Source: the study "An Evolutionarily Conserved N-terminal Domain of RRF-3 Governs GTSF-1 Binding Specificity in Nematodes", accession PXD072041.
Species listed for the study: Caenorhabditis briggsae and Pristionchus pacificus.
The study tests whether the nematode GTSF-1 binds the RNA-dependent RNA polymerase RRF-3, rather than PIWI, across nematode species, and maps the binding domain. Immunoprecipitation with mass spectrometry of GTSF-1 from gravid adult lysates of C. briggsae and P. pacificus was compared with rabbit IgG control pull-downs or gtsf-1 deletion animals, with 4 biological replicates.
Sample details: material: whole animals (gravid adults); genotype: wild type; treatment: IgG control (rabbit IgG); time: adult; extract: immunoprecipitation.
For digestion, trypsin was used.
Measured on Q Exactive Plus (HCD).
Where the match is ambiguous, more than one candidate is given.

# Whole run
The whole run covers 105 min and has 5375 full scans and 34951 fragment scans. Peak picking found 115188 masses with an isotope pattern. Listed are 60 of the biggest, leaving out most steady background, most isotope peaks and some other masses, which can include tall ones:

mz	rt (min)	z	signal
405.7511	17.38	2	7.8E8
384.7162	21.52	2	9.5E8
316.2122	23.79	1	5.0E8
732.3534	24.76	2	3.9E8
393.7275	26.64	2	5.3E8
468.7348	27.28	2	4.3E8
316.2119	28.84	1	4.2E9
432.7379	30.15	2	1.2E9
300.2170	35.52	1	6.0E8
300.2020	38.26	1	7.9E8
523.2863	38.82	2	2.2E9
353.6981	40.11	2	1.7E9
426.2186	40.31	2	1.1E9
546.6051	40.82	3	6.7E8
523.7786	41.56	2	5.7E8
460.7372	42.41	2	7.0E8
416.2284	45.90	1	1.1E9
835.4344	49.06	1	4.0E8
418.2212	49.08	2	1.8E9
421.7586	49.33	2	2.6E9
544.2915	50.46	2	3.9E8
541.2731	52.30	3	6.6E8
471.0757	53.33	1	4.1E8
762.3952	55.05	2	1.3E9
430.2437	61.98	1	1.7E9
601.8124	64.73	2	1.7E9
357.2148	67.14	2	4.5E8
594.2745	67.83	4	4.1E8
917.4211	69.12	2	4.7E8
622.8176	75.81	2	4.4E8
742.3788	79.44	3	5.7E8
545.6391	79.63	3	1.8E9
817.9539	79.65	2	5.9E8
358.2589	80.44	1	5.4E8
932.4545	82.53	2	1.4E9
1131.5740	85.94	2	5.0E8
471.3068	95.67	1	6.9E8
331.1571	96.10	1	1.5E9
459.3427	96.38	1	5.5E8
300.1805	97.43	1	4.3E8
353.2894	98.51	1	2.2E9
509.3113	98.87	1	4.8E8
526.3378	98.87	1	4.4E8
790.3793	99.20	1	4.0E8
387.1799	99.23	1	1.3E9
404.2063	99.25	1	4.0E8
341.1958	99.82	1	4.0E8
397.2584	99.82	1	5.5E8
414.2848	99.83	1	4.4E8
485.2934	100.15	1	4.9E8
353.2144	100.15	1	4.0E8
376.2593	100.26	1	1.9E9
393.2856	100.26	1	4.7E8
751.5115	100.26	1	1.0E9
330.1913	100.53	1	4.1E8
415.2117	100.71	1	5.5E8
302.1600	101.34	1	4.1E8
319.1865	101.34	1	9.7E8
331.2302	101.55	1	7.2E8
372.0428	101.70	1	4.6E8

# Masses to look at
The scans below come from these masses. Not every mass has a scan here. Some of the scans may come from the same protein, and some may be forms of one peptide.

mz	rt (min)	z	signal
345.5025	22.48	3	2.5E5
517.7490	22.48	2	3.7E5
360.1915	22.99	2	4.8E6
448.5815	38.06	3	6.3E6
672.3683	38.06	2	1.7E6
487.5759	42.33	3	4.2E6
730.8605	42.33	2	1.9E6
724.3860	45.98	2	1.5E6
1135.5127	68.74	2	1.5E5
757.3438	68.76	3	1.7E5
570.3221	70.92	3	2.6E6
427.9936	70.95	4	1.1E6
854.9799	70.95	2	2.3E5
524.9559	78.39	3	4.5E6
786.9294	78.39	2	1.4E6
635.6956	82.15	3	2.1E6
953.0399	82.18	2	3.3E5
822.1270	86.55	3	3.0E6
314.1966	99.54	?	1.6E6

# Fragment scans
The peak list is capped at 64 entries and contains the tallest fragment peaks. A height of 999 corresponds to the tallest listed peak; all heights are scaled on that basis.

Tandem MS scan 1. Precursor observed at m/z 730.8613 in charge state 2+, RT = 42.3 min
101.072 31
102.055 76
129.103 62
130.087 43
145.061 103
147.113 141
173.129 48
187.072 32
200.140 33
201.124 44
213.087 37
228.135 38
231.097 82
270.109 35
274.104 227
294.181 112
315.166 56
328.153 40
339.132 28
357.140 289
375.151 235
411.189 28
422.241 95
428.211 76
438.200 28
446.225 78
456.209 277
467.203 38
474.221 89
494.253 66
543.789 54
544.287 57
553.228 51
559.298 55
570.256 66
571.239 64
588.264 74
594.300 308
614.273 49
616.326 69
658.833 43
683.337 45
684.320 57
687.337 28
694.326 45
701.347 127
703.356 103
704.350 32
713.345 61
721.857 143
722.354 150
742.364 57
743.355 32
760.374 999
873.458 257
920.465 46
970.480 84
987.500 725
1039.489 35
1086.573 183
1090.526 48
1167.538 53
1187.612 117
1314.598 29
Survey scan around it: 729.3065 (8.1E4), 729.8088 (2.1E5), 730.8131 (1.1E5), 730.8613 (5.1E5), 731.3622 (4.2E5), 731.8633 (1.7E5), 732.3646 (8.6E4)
Peptide matches:
- SGETVNIGSGHQFK, 99%
Source protein: Fibronectin type-III domain-containing protein (WBGene00107389, A0A8R1UDF7, Pristionchus pacificus)
Matched peaks:
101.072 31 imm. Q
102.055 76 imm. E
129.103 62 y_1-H2O+
130.087 43 y_1-NH3+
145.061 103 b_2+
147.113 141 y_1+
173.129 48 internal TV-CO
187.072 32 internal GE
200.140 33 internal NI-CO
201.124 44 internal TV
213.087 37 internal ET-H2O
228.135 38 internal NI
231.097 82 internal ET
270.109 35 n/a
274.104 227 b_3+
294.181 112 y_2+
315.166 56 internal TVN
328.153 40 n/a
339.132 28 n/a
357.140 289 b_4-H2O+
375.151 235 b_4+
411.189 28 n/a
422.241 95 y_3+
428.211 76 n/a
438.200 28 n/a
446.225 78 a_5+
456.209 277 b_5-H2O+
467.203 38 n/a
474.221 89 b_5+
494.253 66 y_9++
543.789 54 y_10++
544.287 57 y_10++ isotope
553.228 51 n/a
559.298 55 y_4+
570.256 66 b_6-H2O+
571.239 64 b_6-NH3+
588.264 74 b_6+
594.300 308 n/a
614.273 49 n/a
616.326 69 y_5+
658.833 43 y_12++
683.337 45 b_7-H2O+
684.320 57 b_7-NH3+
687.337 28 y_13++
694.326 45 n/a
701.347 127 b_7+
703.356 103 y_6+
704.350 32 n/a
713.345 61 n/a
721.857 143 precursor-H2O++
722.354 150 precursor-NH3++
742.364 57 y_7-H2O+
743.355 32 y_7-NH3+
760.374 999 y_7+
873.458 257 y_8+
920.465 46 n/a
970.480 84 y_9-NH3+
987.500 725 y_9+
1039.489 35 b_11+
1086.573 183 y_10+
1090.526 48 n/a
1167.538 53 b_12+
1187.612 117 y_11+
1314.598 29 b_13+

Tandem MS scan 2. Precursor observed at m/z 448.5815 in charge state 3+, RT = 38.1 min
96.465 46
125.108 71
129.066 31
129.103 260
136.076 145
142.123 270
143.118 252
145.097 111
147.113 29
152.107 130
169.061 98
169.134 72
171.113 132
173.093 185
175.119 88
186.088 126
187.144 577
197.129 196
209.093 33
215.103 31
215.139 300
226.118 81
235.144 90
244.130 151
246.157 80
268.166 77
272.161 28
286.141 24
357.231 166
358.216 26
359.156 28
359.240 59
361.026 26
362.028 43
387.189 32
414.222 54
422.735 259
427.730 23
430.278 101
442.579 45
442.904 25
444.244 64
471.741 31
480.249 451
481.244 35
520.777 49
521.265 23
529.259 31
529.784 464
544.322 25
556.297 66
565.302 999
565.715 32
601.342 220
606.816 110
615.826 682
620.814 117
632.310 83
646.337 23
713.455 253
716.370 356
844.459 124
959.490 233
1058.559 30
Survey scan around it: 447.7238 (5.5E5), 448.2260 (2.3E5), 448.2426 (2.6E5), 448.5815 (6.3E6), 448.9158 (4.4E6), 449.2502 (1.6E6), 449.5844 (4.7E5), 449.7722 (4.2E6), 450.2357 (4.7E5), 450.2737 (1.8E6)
Peptide matches:
- LTAVDKDGNALAR, 99%
Source protein: Fibronectin type-III domain-containing protein (WBGene00107389, A0A8R1UDF7, Pristionchus pacificus)
Matched peaks:
96.465 46 n/a
125.108 71 n/a
129.066 31 n/a
129.103 260 n/a
136.076 145 n/a
142.123 270 n/a
143.118 252 internal AV-CO
145.097 111 internal TA-CO
147.113 29 n/a
152.107 130 n/a
169.061 98 n/a
169.134 72 n/a
171.113 132 internal AV
173.093 185 internal TA
175.119 88 y_1+
186.088 126 internal NA
187.144 577 a_2+
197.129 196 b_2-H2O+
209.093 33 n/a
215.103 31 internal VD
215.139 300 b_2+
226.118 81 n/a
235.144 90 n/a
244.130 151 internal DK
246.157 80 y_2+
268.166 77 b_3-H2O+
272.161 28 internal TAV
286.141 24 internal AVD
357.231 166 n/a
358.216 26 n/a
359.156 28 internal DKD
359.240 59 y_3+
361.026 26 n/a
362.028 43 n/a
387.189 32 internal TAVD
414.222 54 y_8-NH3++
422.735 259 y_8++
427.730 23 n/a
430.278 101 y_4+
442.579 45 precursor-H2O+++
442.904 25 precursor-NH3+++
444.244 64 n/a
471.741 31 y_9-NH3++
480.249 451 y_9++
481.244 35 n/a
520.777 49 y_10-H2O++
521.265 23 y_10-NH3++
529.259 31 n/a
529.784 464 y_10++
544.322 25 y_5+
556.297 66 y_11-H2O++
565.302 999 y_11++
565.715 32 n/a
601.342 220 y_6+
606.816 110 y_12-H2O++
615.826 682 y_12++
620.814 117 n/a
632.310 83 n/a
646.337 23 n/a
713.455 253 n/a
716.370 356 y_7+
844.459 124 y_8+
959.490 233 y_9+
1058.559 30 y_10+

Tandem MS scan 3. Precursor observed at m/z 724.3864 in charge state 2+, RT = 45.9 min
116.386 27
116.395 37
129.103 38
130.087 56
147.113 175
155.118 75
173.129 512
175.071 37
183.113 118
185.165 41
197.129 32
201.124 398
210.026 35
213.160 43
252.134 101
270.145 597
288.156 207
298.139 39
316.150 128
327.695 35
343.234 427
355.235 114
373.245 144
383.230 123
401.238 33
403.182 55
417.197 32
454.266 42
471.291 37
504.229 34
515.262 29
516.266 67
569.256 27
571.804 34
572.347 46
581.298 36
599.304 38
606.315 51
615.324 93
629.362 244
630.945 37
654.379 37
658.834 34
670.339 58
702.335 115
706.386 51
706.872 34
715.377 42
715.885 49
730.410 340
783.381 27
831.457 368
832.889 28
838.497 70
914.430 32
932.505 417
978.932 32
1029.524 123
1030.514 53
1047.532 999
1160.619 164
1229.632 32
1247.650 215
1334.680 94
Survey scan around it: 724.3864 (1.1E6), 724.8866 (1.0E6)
Peptide matches:
- LSSIDTTTGTQPVK, 99%
Source protein: Fibronectin type-III domain-containing protein (WBGene00107389, A0A8R1UDF7, Pristionchus pacificus)
Matched peaks:
116.386 27 n/a
116.395 37 n/a
129.103 38 y_1-H2O+
130.087 56 y_1-NH3+
147.113 175 y_1+
155.118 75 n/a
173.129 512 a_2+
175.071 37 internal SS
183.113 118 b_2-H2O+
185.165 41 n/a
197.129 32 internal PV
201.124 398 b_2+
210.026 35 n/a
213.160 43 n/a
252.134 101 n/a
270.145 597 b_3-H2O+
288.156 207 b_3+
298.139 39 internal SID-H2O
316.150 128 internal SID
327.695 35 n/a
343.234 427 y_3+
355.235 114 n/a
373.245 144 a_4+
383.230 123 b_4-H2O+
401.238 33 b_4+
403.182 55 internal SSID
417.197 32 internal SIDT
454.266 42 y_4-NH3+
471.291 37 y_4+
504.229 34 n/a
515.262 29 y_10-H2O++
516.266 67 b_5+
569.256 27 n/a
571.804 34 y_11-H2O++
572.347 46 n/a
581.298 36 n/a
599.304 38 b_6-H2O+
606.315 51 n/a
615.324 93 y_12-H2O++
629.362 244 y_6+
630.945 37 n/a
654.379 37 n/a
658.834 34 y_13-H2O++
670.339 58 n/a
702.335 115 n/a
706.386 51 n/a
706.872 34 n/a
715.377 42 precursor-H2O++
715.885 49 n/a
730.410 340 y_7+
783.381 27 n/a
831.457 368 y_8+
832.889 28 n/a
838.497 70 n/a
914.430 32 n/a
932.505 417 y_9+
978.932 32 n/a
1029.524 123 y_10-H2O+
1030.514 53 y_10-NH3+
1047.532 999 y_10+
1160.619 164 y_11+
1229.632 32 y_12-H2O+
1247.650 215 y_12+
1334.680 94 y_13+

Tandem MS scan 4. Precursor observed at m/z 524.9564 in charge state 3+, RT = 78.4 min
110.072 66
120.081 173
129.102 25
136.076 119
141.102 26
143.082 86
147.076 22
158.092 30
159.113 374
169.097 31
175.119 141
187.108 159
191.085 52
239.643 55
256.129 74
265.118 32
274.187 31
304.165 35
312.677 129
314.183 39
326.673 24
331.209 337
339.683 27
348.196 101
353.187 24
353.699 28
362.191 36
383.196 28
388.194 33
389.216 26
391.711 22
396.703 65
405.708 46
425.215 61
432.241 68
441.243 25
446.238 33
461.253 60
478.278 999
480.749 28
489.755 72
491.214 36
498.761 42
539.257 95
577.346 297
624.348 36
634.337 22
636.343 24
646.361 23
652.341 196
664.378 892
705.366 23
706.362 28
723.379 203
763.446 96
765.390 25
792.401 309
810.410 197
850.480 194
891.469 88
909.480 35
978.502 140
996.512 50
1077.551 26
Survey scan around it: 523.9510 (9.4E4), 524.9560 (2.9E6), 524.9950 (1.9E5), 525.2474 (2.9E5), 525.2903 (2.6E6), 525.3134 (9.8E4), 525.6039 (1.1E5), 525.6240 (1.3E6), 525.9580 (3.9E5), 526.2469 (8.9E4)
Peptide matches:
- SSLHNLASVSVFGVR, 99%
Source protein: Fibronectin type-III domain-containing protein (WBGene00107389, A0A8R1UDF7, Pristionchus pacificus)
Matched peaks:
110.072 66 imm. H
120.081 173 imm. F
129.102 25 n/a
136.076 119 n/a
141.102 26 n/a
143.082 86 n/a
147.076 22 a_2+
158.092 30 y_1-NH3+
159.113 374 internal SV-CO
169.097 31 internal SV-H2O
175.119 141 y_1+
187.108 159 internal SV
191.085 52 n/a
239.643 55 y_4++
256.129 74 n/a
265.118 32 n/a
274.187 31 y_2+
304.165 35 internal VFG
312.677 129 n/a
314.183 39 y_3-NH3+
326.673 24 b_6++
331.209 337 y_3+
339.683 27 n/a
348.196 101 n/a
353.187 24 b_7-H2O++
353.699 28 n/a
362.191 36 b_7++
383.196 28 n/a
388.194 33 n/a
389.216 26 n/a
391.711 22 n/a
396.703 65 b_8-H2O++
405.708 46 b_8++
425.215 61 b_4+
432.241 68 n/a
441.243 25 n/a
446.238 33 b_9-H2O++
461.253 60 n/a
478.278 999 y_4+
480.749 28 n/a
489.755 72 b_10-H2O++
491.214 36 n/a
498.761 42 b_10++
539.257 95 b_5+
577.346 297 y_5+
624.348 36 a_6+
634.337 22 b_6-H2O+
636.343 24 n/a
646.361 23 y_6-H2O+
652.341 196 b_6+
664.378 892 y_6+
705.366 23 b_7-H2O+
706.362 28 n/a
723.379 203 b_7+
763.446 96 y_7+
765.390 25 n/a
792.401 309 b_8-H2O+
810.410 197 b_8+
850.480 194 y_8+
891.469 88 b_9-H2O+
909.480 35 b_9+
978.502 140 b_10-H2O+
996.512 50 b_10+
1077.551 26 n/a

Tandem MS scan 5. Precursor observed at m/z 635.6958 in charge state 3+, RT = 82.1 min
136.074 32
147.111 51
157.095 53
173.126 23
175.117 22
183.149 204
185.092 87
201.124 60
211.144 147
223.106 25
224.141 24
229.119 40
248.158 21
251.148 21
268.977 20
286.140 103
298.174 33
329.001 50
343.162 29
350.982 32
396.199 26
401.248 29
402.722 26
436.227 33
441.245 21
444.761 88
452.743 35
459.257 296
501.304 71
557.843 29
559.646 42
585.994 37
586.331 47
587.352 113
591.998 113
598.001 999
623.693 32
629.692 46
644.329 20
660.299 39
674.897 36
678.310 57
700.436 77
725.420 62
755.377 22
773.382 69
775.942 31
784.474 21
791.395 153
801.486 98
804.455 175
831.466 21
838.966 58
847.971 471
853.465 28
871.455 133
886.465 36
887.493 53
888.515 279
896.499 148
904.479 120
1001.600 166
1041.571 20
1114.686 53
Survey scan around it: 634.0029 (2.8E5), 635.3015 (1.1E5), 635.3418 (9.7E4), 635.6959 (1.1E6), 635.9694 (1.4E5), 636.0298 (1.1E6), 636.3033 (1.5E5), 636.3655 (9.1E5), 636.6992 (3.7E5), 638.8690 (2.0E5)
Peptide matches:
- LPSGTTSFILSTLKPNTK, 99%
Source protein: Fibronectin type-III domain-containing protein (WBGene00107389, A0A8R1UDF7, Pristionchus pacificus)
Matched peaks:
136.074 32 n/a
147.111 51 y_1+
157.095 53 n/a
173.126 23 n/a
175.117 22 n/a
183.149 204 a_2+
185.092 87 internal PS
201.124 60 internal LS
211.144 147 b_2+
223.106 25 n/a
224.141 24 n/a
229.119 40 n/a
248.158 21 y_2+
251.148 21 n/a
268.977 20 n/a
286.140 103 n/a
298.174 33 b_3+
329.001 50 n/a
343.162 29 internal PSGT
350.982 32 n/a
396.199 26 n/a
401.248 29 y_7++
402.722 26 n/a
436.227 33 n/a
441.245 21 y_4-H2O+
444.761 88 y_8++
452.743 35 n/a
459.257 296 y_4+
501.304 71 y_9++
557.843 29 y_10++
559.646 42 n/a
585.994 37 n/a
586.331 47 n/a
587.352 113 y_5+
591.998 113 n/a
598.001 999 y_17+++
623.693 32 n/a
629.692 46 precursor-H2O+++
644.329 20 b_7+
660.299 39 n/a
674.897 36 y_12++
678.310 57 n/a
700.436 77 y_6+
725.420 62 y_13++
755.377 22 n/a
773.382 69 b_8-H2O+
775.942 31 y_14++
784.474 21 n/a
791.395 153 b_8+
801.486 98 y_7+
804.455 175 y_15++
831.466 21 n/a
838.966 58 y_16-H2O++
847.971 471 y_16++
853.465 28 n/a
871.455 133 n/a
886.465 36 b_9-H2O+
887.493 53 y_17-H2O++
888.515 279 y_8+
896.499 148 y_17++
904.479 120 b_9+
1001.600 166 y_9+
1041.571 20 n/a
1114.686 53 y_10+

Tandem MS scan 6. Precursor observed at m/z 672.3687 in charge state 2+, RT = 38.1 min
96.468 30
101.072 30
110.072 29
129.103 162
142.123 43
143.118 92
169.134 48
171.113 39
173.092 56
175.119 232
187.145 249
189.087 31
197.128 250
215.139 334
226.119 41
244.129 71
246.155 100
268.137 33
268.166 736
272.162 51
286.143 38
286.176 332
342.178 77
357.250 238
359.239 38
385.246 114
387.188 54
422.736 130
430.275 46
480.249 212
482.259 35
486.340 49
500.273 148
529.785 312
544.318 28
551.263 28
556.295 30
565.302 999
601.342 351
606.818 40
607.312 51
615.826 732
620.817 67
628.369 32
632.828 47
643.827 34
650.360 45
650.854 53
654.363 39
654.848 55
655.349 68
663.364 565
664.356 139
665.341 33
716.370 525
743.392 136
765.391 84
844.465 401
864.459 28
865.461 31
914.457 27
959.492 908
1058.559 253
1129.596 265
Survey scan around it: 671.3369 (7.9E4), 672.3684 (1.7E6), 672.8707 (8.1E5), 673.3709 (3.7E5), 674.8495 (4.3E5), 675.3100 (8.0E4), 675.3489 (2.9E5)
Same neutral mass as scan 2, in a different charge state and at about the same time. The peaks in common include scan 2's y_8+, y_8++, y_9+, y_9++, y_10+, y_10++, y_11++ and y_12++.
Peptide matches:
- LTAVDKDGNALAR, 99%
Source protein: Fibronectin type-III domain-containing protein (WBGene00107389, A0A8R1UDF7, Pristionchus pacificus)
Matched peaks:
96.468 30 n/a
101.072 30 n/a
110.072 29 n/a
129.103 162 n/a
142.123 43 n/a
143.118 92 internal AV-CO
169.134 48 n/a
171.113 39 internal AV
173.092 56 internal TA
175.119 232 y_1+
187.145 249 a_2+
189.087 31 n/a
197.128 250 b_2-H2O+
215.139 334 b_2+
226.119 41 n/a
244.129 71 internal DK
246.155 100 y_2+
268.137 33 n/a
268.166 736 b_3-H2O+
272.162 51 internal TAV
286.143 38 n/a
286.176 332 b_3+
342.178 77 n/a
357.250 238 a_4+
359.239 38 y_3+
385.246 114 b_4+
387.188 54 internal TAVD
422.736 130 y_8++
430.275 46 y_4+
480.249 212 y_9++
482.259 35 b_5-H2O+
486.340 49 n/a
500.273 148 b_5+
529.785 312 y_10++
544.318 28 y_5+
551.263 28 n/a
556.295 30 y_11-H2O++
565.302 999 y_11++
601.342 351 y_6+
606.818 40 y_12-H2O++
607.312 51 y_12-NH3++
615.826 732 y_12++
620.817 67 n/a
628.369 32 b_6+
632.828 47 n/a
643.827 34 n/a
650.360 45 n/a
650.854 53 n/a
654.363 39 n/a
654.848 55 n/a
655.349 68 n/a
663.364 565 precursor-H2O++
664.356 139 n/a
665.341 33 n/a
716.370 525 y_7+
743.392 136 b_7+
765.391 84 n/a
844.465 401 y_8+
864.459 28 n/a
865.461 31 n/a
914.457 27 b_9+
959.492 908 y_9+
1058.559 253 y_10+
1129.596 265 y_11+

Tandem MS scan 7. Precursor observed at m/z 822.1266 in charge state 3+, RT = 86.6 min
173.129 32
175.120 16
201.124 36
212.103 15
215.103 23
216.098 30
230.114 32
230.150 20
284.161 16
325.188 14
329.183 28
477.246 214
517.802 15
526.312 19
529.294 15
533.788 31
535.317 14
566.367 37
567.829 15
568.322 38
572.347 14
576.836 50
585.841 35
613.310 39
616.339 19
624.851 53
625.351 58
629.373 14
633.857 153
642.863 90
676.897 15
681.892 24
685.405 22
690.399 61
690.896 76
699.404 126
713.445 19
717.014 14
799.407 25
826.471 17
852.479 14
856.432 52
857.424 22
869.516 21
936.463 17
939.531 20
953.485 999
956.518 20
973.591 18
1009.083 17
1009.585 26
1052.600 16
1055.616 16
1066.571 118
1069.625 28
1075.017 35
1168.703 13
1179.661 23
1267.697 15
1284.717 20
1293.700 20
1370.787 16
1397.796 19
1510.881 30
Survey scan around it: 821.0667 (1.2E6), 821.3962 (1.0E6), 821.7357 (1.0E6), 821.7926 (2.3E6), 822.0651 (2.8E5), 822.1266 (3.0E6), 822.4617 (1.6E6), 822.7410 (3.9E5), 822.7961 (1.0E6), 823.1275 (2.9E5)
Peptide matches:
- QTITKPTVSITNLLPGSVYQFR with an M+1 precursor, 99%
Source protein: Fibronectin type-III domain-containing protein (WBGene00107389, A0A8R1UDF7, Pristionchus pacificus)
Matched peaks:
173.129 32 internal TV-CO
175.120 16 y_1+
201.124 36 internal TV
212.103 15 b_2-H2O+
215.103 23 n/a
216.098 30 internal TN
230.114 32 b_2+
230.150 20 internal TK
284.161 16 n/a
325.188 14 b_3-H2O+
329.183 28 internal ITN
477.246 214 y_8++
517.802 15 n/a
526.312 19 b_10-H2O++
529.294 15 n/a
533.788 31 y_9++
535.317 14 b_10++
566.367 37 n/a
567.829 15 n/a
568.322 38 n/a
572.347 14 b_5+
576.836 50 b_11-H2O++
585.841 35 b_11++
613.310 39 y_4+
616.339 19 n/a
624.851 53 n/a
625.351 58 n/a
629.373 14 n/a
633.857 153 b_12-H2O++
642.863 90 b_12++
676.897 15 n/a
681.892 24 n/a
685.405 22 n/a
690.399 61 b_13-H2O++
690.896 76 b_13-NH3++
699.404 126 b_13++
713.445 19 n/a
717.014 14 n/a
799.407 25 y_6+
826.471 17 n/a
852.479 14 b_8-NH3+
856.432 52 y_7+
857.424 22 n/a
869.516 21 b_8+
936.463 17 y_8-NH3+
939.531 20 n/a
953.485 999 y_8+
956.518 20 n/a
973.591 18 n/a
1009.083 17 n/a
1009.585 26 n/a
1052.600 16 b_10-NH3+
1055.616 16 n/a
1066.571 118 y_9+
1069.625 28 b_10+
1075.017 35 n/a
1168.703 13 n/a
1179.661 23 y_10+
1267.697 15 b_12-NH3+
1284.717 20 b_12+
1293.700 20 y_11+
1370.787 16 n/a
1397.796 19 b_13+
1510.881 30 b_14+

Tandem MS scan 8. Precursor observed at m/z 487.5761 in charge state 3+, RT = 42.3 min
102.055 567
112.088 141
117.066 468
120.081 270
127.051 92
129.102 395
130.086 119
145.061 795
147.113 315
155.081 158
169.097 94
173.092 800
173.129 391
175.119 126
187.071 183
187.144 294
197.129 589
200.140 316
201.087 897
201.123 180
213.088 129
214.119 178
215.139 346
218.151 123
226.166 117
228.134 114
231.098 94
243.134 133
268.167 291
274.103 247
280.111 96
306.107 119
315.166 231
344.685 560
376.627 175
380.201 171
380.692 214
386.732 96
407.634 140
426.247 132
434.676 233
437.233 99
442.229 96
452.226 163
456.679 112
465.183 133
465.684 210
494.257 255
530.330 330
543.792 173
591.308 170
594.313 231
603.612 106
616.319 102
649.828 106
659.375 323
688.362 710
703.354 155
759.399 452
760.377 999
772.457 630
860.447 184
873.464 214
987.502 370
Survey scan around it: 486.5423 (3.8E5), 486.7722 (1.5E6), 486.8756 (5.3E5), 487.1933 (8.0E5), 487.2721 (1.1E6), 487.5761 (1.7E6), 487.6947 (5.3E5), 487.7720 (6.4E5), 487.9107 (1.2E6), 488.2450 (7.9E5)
Same neutral mass as scan 1, in a different charge state and at about the same time. Recurring here: scan 1's y_1+, y_5+, y_6+, y_7+, y_8+, y_9+, y_9++ and y_10++.
Peptide matches:
- SGETVNIGSGHQFK, 99%
Source protein: Fibronectin type-III domain-containing protein (WBGene00107389, A0A8R1UDF7, Pristionchus pacificus)
Matched peaks:
102.055 567 imm. E
112.088 141 n/a
117.066 468 a_2+
120.081 270 imm. F
127.051 92 b_2-H2O+
129.102 395 y_1-H2O+
130.086 119 y_1-NH3+
145.061 795 b_2+
147.113 315 y_1+
155.081 158 n/a
169.097 94 n/a
173.092 800 n/a
173.129 391 n/a
175.119 126 n/a
187.071 183 n/a
187.144 294 n/a
197.129 589 n/a
200.140 316 n/a
201.087 897 n/a
201.123 180 n/a
213.088 129 n/a
214.119 178 n/a
215.139 346 n/a
218.151 123 n/a
226.166 117 n/a
228.134 114 n/a
231.098 94 n/a
243.134 133 n/a
268.167 291 n/a
274.103 247 b_3+
280.111 96 n/a
306.107 119 n/a
315.166 231 internal TVN
344.685 560 n/a
376.627 175 n/a
380.201 171 n/a
380.692 214 y_7++
386.732 96 n/a
407.634 140 n/a
426.247 132 n/a
434.676 233 n/a
437.233 99 y_8++
442.229 96 n/a
452.226 163 n/a
456.679 112 n/a
465.183 133 n/a
465.684 210 n/a
494.257 255 y_9++
530.330 330 n/a
543.792 173 y_10++
591.308 170 n/a
594.313 231 y_11++
603.612 106 n/a
616.319 102 y_5+
649.828 106 y_12-H2O++
659.375 323 n/a
688.362 710 n/a
703.354 155 y_6+
759.399 452 n/a
760.377 999 y_7+
772.457 630 n/a
860.447 184 n/a
873.464 214 y_8+
987.502 370 y_9+

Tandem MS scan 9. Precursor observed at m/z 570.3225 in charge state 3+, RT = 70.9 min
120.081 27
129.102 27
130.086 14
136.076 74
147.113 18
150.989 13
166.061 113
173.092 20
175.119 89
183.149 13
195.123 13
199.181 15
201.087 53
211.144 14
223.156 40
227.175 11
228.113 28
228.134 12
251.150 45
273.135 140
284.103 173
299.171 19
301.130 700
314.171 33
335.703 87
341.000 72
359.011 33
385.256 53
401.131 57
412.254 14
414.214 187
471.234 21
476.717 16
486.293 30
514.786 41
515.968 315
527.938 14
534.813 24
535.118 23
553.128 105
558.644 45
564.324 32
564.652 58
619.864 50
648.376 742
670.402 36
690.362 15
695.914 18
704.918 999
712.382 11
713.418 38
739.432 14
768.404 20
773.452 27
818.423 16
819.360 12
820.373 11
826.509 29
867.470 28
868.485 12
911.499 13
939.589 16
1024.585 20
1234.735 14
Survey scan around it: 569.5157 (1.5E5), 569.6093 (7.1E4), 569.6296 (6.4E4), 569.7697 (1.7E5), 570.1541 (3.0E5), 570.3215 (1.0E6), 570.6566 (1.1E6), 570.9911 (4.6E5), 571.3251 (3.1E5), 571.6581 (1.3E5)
Peptide matches:
- YHIGVAAIVDREPIR, 99%
Source protein: Fibronectin type-III domain-containing protein (WBGene00107389, A0A8R1UDF7, Pristionchus pacificus)
Matched peaks:
120.081 27 n/a
129.102 27 n/a
130.086 14 n/a
136.076 74 imm. Y
147.113 18 n/a
150.989 13 n/a
166.061 113 n/a
173.092 20 n/a
175.119 89 y_1+
183.149 13 internal PI-CO
195.123 13 n/a
199.181 15 n/a
201.087 53 n/a
211.144 14 internal PI
223.156 40 internal HI-CO
227.175 11 n/a
228.113 28 n/a
228.134 12 internal GVA
251.150 45 internal HI
273.135 140 a_2+
284.103 173 n/a
299.171 19 internal GVAA
301.130 700 b_2+
314.171 33 n/a
335.703 87 y_5++
341.000 72 n/a
359.011 33 n/a
385.256 53 y_3+
401.131 57 n/a
412.254 14 n/a
414.214 187 b_3+
471.234 21 b_4+
476.717 16 n/a
486.293 30 n/a
514.786 41 n/a
515.968 315 y_14+++
527.938 14 n/a
534.813 24 y_9++
535.118 23 n/a
553.128 105 n/a
558.644 45 n/a
564.324 32 precursor-H2O+++
564.652 58 precursor-NH3+++
619.864 50 y_11++
648.376 742 y_12++
670.402 36 y_5+
690.362 15 n/a
695.914 18 y_13-H2O++
704.918 999 y_13++
712.382 11 b_7+
713.418 38 n/a
739.432 14 n/a
768.404 20 y_6-NH3+
773.452 27 y_14++
818.423 16 n/a
819.360 12 n/a
820.373 11 n/a
826.509 29 n/a
867.470 28 y_7-NH3+
868.485 12 n/a
911.499 13 n/a
939.589 16 n/a
1024.585 20 n/a
1234.735 14 n/a

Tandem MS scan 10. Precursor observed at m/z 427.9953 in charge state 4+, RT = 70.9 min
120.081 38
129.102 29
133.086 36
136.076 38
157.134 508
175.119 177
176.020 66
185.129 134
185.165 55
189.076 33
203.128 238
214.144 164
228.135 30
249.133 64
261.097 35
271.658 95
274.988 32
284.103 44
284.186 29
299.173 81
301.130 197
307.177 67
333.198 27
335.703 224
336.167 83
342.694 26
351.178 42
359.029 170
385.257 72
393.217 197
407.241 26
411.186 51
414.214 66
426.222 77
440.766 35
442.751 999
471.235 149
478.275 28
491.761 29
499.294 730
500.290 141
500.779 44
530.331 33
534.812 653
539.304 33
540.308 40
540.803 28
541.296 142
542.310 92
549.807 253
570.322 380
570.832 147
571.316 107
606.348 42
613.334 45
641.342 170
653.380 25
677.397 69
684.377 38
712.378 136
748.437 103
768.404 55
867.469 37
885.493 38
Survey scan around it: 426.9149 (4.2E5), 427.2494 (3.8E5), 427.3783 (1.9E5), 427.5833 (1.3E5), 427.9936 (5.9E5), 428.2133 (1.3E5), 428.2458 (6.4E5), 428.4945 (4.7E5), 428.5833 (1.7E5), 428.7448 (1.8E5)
The same neutral mass as scan 9, in a different charge state and at about the same time. The peaks in common include scan 9's b_2+, b_3+, b_4+, b_7+, y_1+, y_3+, y_5++ and y_9++.
Peptide matches:
- YHIGVAAIVDREPIR, 99%
Source protein: Fibronectin type-III domain-containing protein (WBGene00107389, A0A8R1UDF7, Pristionchus pacificus)
Matched peaks:
120.081 38 n/a
129.102 29 n/a
133.086 36 n/a
136.076 38 imm. Y
157.134 508 internal AI-CO
175.119 177 y_1+
176.020 66 n/a
185.129 134 internal AI
185.165 55 n/a
189.076 33 n/a
203.128 238 n/a
214.144 164 n/a
228.135 30 internal GVA
249.133 64 n/a
261.097 35 n/a
271.658 95 n/a
274.988 32 n/a
284.103 44 n/a
284.186 29 n/a
299.173 81 internal GVAA
301.130 197 b_2+
307.177 67 n/a
333.198 27 y_8+++
335.703 224 y_5++
336.167 83 n/a
342.694 26 n/a
351.178 42 n/a
359.029 170 n/a
385.257 72 y_3+
393.217 197 y_6++
407.241 26 internal HIGV
411.186 51 n/a
414.214 66 b_3+
426.222 77 n/a
440.766 35 n/a
442.751 999 y_7++
471.235 149 b_4+
478.275 28 n/a
491.761 29 n/a
499.294 730 y_8++
500.290 141 n/a
500.779 44 n/a
530.331 33 n/a
534.812 653 y_9++
539.304 33 n/a
540.308 40 n/a
540.803 28 n/a
541.296 142 n/a
542.310 92 n/a
549.807 253 n/a
570.322 380 precursor+++
570.832 147 n/a
571.316 107 n/a
606.348 42 n/a
613.334 45 n/a
641.342 170 b_6+
653.380 25 y_5-NH3+
677.397 69 n/a
684.377 38 n/a
712.378 136 b_7+
748.437 103 n/a
768.404 55 y_6-NH3+
867.469 37 y_7-NH3+
885.493 38 n/a

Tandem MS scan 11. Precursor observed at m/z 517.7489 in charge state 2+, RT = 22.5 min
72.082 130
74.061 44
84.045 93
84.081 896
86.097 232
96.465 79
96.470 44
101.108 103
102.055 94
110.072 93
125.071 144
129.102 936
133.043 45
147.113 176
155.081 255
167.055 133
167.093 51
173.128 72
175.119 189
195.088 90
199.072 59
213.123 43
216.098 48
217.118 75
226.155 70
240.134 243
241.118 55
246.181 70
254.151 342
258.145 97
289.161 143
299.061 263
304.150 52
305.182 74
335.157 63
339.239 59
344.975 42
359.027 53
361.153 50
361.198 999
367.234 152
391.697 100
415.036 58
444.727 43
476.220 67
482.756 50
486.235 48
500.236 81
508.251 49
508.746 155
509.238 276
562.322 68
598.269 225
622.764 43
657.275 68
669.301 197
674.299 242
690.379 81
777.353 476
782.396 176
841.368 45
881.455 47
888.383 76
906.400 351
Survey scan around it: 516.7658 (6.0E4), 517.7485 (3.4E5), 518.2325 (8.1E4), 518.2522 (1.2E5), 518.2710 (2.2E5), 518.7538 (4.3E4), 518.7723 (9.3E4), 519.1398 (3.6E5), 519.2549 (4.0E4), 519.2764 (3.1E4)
Peptide matches:
- KETEADWR, 99%
Source protein: Fibronectin type-III domain-containing protein (WBGene00107389, A0A8R1UDF7, Pristionchus pacificus)
Matched peaks:
72.082 130 n/a
74.061 44 imm. T
84.045 93 imm. E-H2O
84.081 896 imm. K-NH3
86.097 232 n/a
96.465 79 n/a
96.470 44 n/a
101.108 103 a_1+
102.055 94 imm. E
110.072 93 n/a
125.071 144 n/a
129.102 936 n/a
133.043 45 n/a
147.113 176 n/a
155.081 255 n/a
167.055 133 n/a
167.093 51 n/a
173.128 72 n/a
175.119 189 y_1+
195.088 90 n/a
199.072 59 n/a
213.123 43 n/a
216.098 48 n/a
217.118 75 n/a
226.155 70 n/a
240.134 243 b_2-H2O+
241.118 55 b_2-NH3+
246.181 70 n/a
254.151 342 n/a
258.145 97 b_2+
289.161 143 n/a
299.061 263 n/a
304.150 52 n/a
305.182 74 n/a
335.157 63 n/a
339.239 59 n/a
344.975 42 n/a
359.027 53 n/a
361.153 50 n/a
361.198 999 y_2+
367.234 152 n/a
391.697 100 n/a
415.036 58 n/a
444.727 43 n/a
476.220 67 n/a
482.756 50 n/a
486.235 48 n/a
500.236 81 n/a
508.251 49 n/a
508.746 155 precursor-H2O++
509.238 276 precursor-NH3++
562.322 68 n/a
598.269 225 n/a
622.764 43 n/a
657.275 68 b_6-NH3+
669.301 197 n/a
674.299 242 b_6+
690.379 81 n/a
777.353 476 y_6+
782.396 176 n/a
841.368 45 n/a
881.455 47 n/a
888.383 76 y_7-H2O+
906.400 351 y_7+

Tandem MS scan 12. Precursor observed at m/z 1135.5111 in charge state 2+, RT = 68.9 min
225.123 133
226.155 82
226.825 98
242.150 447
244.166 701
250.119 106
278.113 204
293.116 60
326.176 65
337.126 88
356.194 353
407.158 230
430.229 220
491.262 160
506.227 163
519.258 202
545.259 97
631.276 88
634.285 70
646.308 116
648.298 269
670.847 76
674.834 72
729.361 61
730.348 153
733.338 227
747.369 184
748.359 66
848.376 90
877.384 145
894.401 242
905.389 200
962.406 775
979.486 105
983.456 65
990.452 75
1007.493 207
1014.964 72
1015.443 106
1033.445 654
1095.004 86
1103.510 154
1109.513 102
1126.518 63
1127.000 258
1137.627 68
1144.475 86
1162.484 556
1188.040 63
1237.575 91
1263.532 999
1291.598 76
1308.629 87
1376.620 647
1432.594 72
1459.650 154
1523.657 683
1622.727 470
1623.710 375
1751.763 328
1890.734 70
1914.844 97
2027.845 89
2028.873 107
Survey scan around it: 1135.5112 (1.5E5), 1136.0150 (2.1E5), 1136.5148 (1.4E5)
Peptide matches:
- LQNYEVM(ox)LTEAGGDSTDGEPK, 99%
Source protein: Fibronectin type-III domain-containing protein (WBGene00107389, A0A8R1UDF7, Pristionchus pacificus)
Matched peaks:
225.123 133 b_2-NH3+
226.155 82 y_2-H2O+
226.825 98 n/a
242.150 447 b_2+
244.166 701 y_2+
250.119 106 internal NY-CO
278.113 204 internal NY
293.116 60 internal YE
326.176 65 n/a
337.126 88 n/a
356.194 353 b_3+
407.158 230 internal NYE
430.229 220 y_4+
491.262 160 a_4+
506.227 163 internal NYEV
519.258 202 b_4+
545.259 97 y_5+
631.276 88 b_5-NH3+
634.285 70 n/a
646.308 116 y_6+
648.298 269 b_5+
670.847 76 n/a
674.834 72 n/a
729.361 61 b_6-H2O+
730.348 153 b_6-NH3+
733.338 227 y_7+
747.369 184 b_6+
748.359 66 n/a
848.376 90 y_8+
877.384 145 b_7-NH3+
894.401 242 b_7+
905.389 200 y_9+
962.406 775 y_10+
979.486 105 n/a
983.456 65 n/a
990.452 75 b_8-NH3+
1007.493 207 b_8+
1014.964 72 n/a
1015.443 106 y_11-H2O+
1033.445 654 y_11+
1095.004 86 n/a
1103.510 154 precursor-CH4SO++
1109.513 102 n/a
1126.518 63 precursor-H2O++
1127.000 258 precursor-NH3++
1137.627 68 n/a
1144.475 86 y_12-H2O+
1162.484 556 y_12+
1188.040 63 n/a
1237.575 91 b_10+
1263.532 999 y_13+
1291.598 76 b_11-NH3+
1308.629 87 b_11+
1376.620 647 y_14+
1432.594 72 n/a
1459.650 154 y_15-CH4SO+
1523.657 683 y_15+
1622.727 470 y_16+
1623.710 375 n/a
1751.763 328 y_17+
1890.734 70 n/a
1914.844 97 y_18+
2027.845 89 n/a
2028.873 107 y_19+

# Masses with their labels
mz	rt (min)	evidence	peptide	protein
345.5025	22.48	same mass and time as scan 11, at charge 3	KETEADWR	Fibronectin type-III domain-containing protein (A0A8R1UDF7)
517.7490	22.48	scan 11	KETEADWR	Fibronectin type-III domain-containing protein (A0A8R1UDF7)
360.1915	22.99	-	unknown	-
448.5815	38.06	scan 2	LTAVDKDGNALAR	Fibronectin type-III domain-containing protein (A0A8R1UDF7)
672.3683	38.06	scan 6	LTAVDKDGNALAR	Fibronectin type-III domain-containing protein (A0A8R1UDF7)
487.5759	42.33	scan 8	SGETVNIGSGHQFK	Fibronectin type-III domain-containing protein (A0A8R1UDF7)
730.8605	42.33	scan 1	SGETVNIGSGHQFK	Fibronectin type-III domain-containing protein (A0A8R1UDF7)
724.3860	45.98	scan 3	LSSIDTTTGTQPVK	Fibronectin type-III domain-containing protein (A0A8R1UDF7)
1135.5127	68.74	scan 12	LQNYEVM(ox)LTEAGGDSTDGEPK	Fibronectin type-III domain-containing protein (A0A8R1UDF7)
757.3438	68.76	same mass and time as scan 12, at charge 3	LQNYEVM(ox)LTEAGGDSTDGEPK	Fibronectin type-III domain-containing protein (A0A8R1UDF7)
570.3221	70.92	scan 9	YHIGVAAIVDREPIR	Fibronectin type-III domain-containing protein (A0A8R1UDF7)
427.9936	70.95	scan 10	YHIGVAAIVDREPIR	Fibronectin type-III domain-containing protein (A0A8R1UDF7)
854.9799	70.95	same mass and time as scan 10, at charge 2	YHIGVAAIVDREPIR	Fibronectin type-III domain-containing protein (A0A8R1UDF7)
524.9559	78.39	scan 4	SSLHNLASVSVFGVR	Fibronectin type-III domain-containing protein (A0A8R1UDF7)
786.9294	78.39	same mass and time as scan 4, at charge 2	SSLHNLASVSVFGVR	Fibronectin type-III domain-containing protein (A0A8R1UDF7)
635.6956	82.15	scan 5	LPSGTTSFILSTLKPNTK	Fibronectin type-III domain-containing protein (A0A8R1UDF7)
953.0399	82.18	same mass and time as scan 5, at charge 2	LPSGTTSFILSTLKPNTK	Fibronectin type-III domain-containing protein (A0A8R1UDF7)
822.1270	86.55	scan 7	QTITKPTVSITNLLPGSVYQFR with an M+1 precursor	Fibronectin type-III domain-containing protein (A0A8R1UDF7)
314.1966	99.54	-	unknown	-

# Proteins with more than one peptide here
- Scans 1, 2, 3, 4, 5, 6, 7, 8, 9, 10, 11 and 12: 9 peptides of Fibronectin type-III domain-containing protein (WBGene00107389, A0A8R1UDF7, Pristionchus pacificus). These scans cover residues 186-207, 261-281, 288-334, 379-420 and 583-590 of its 4352 residues.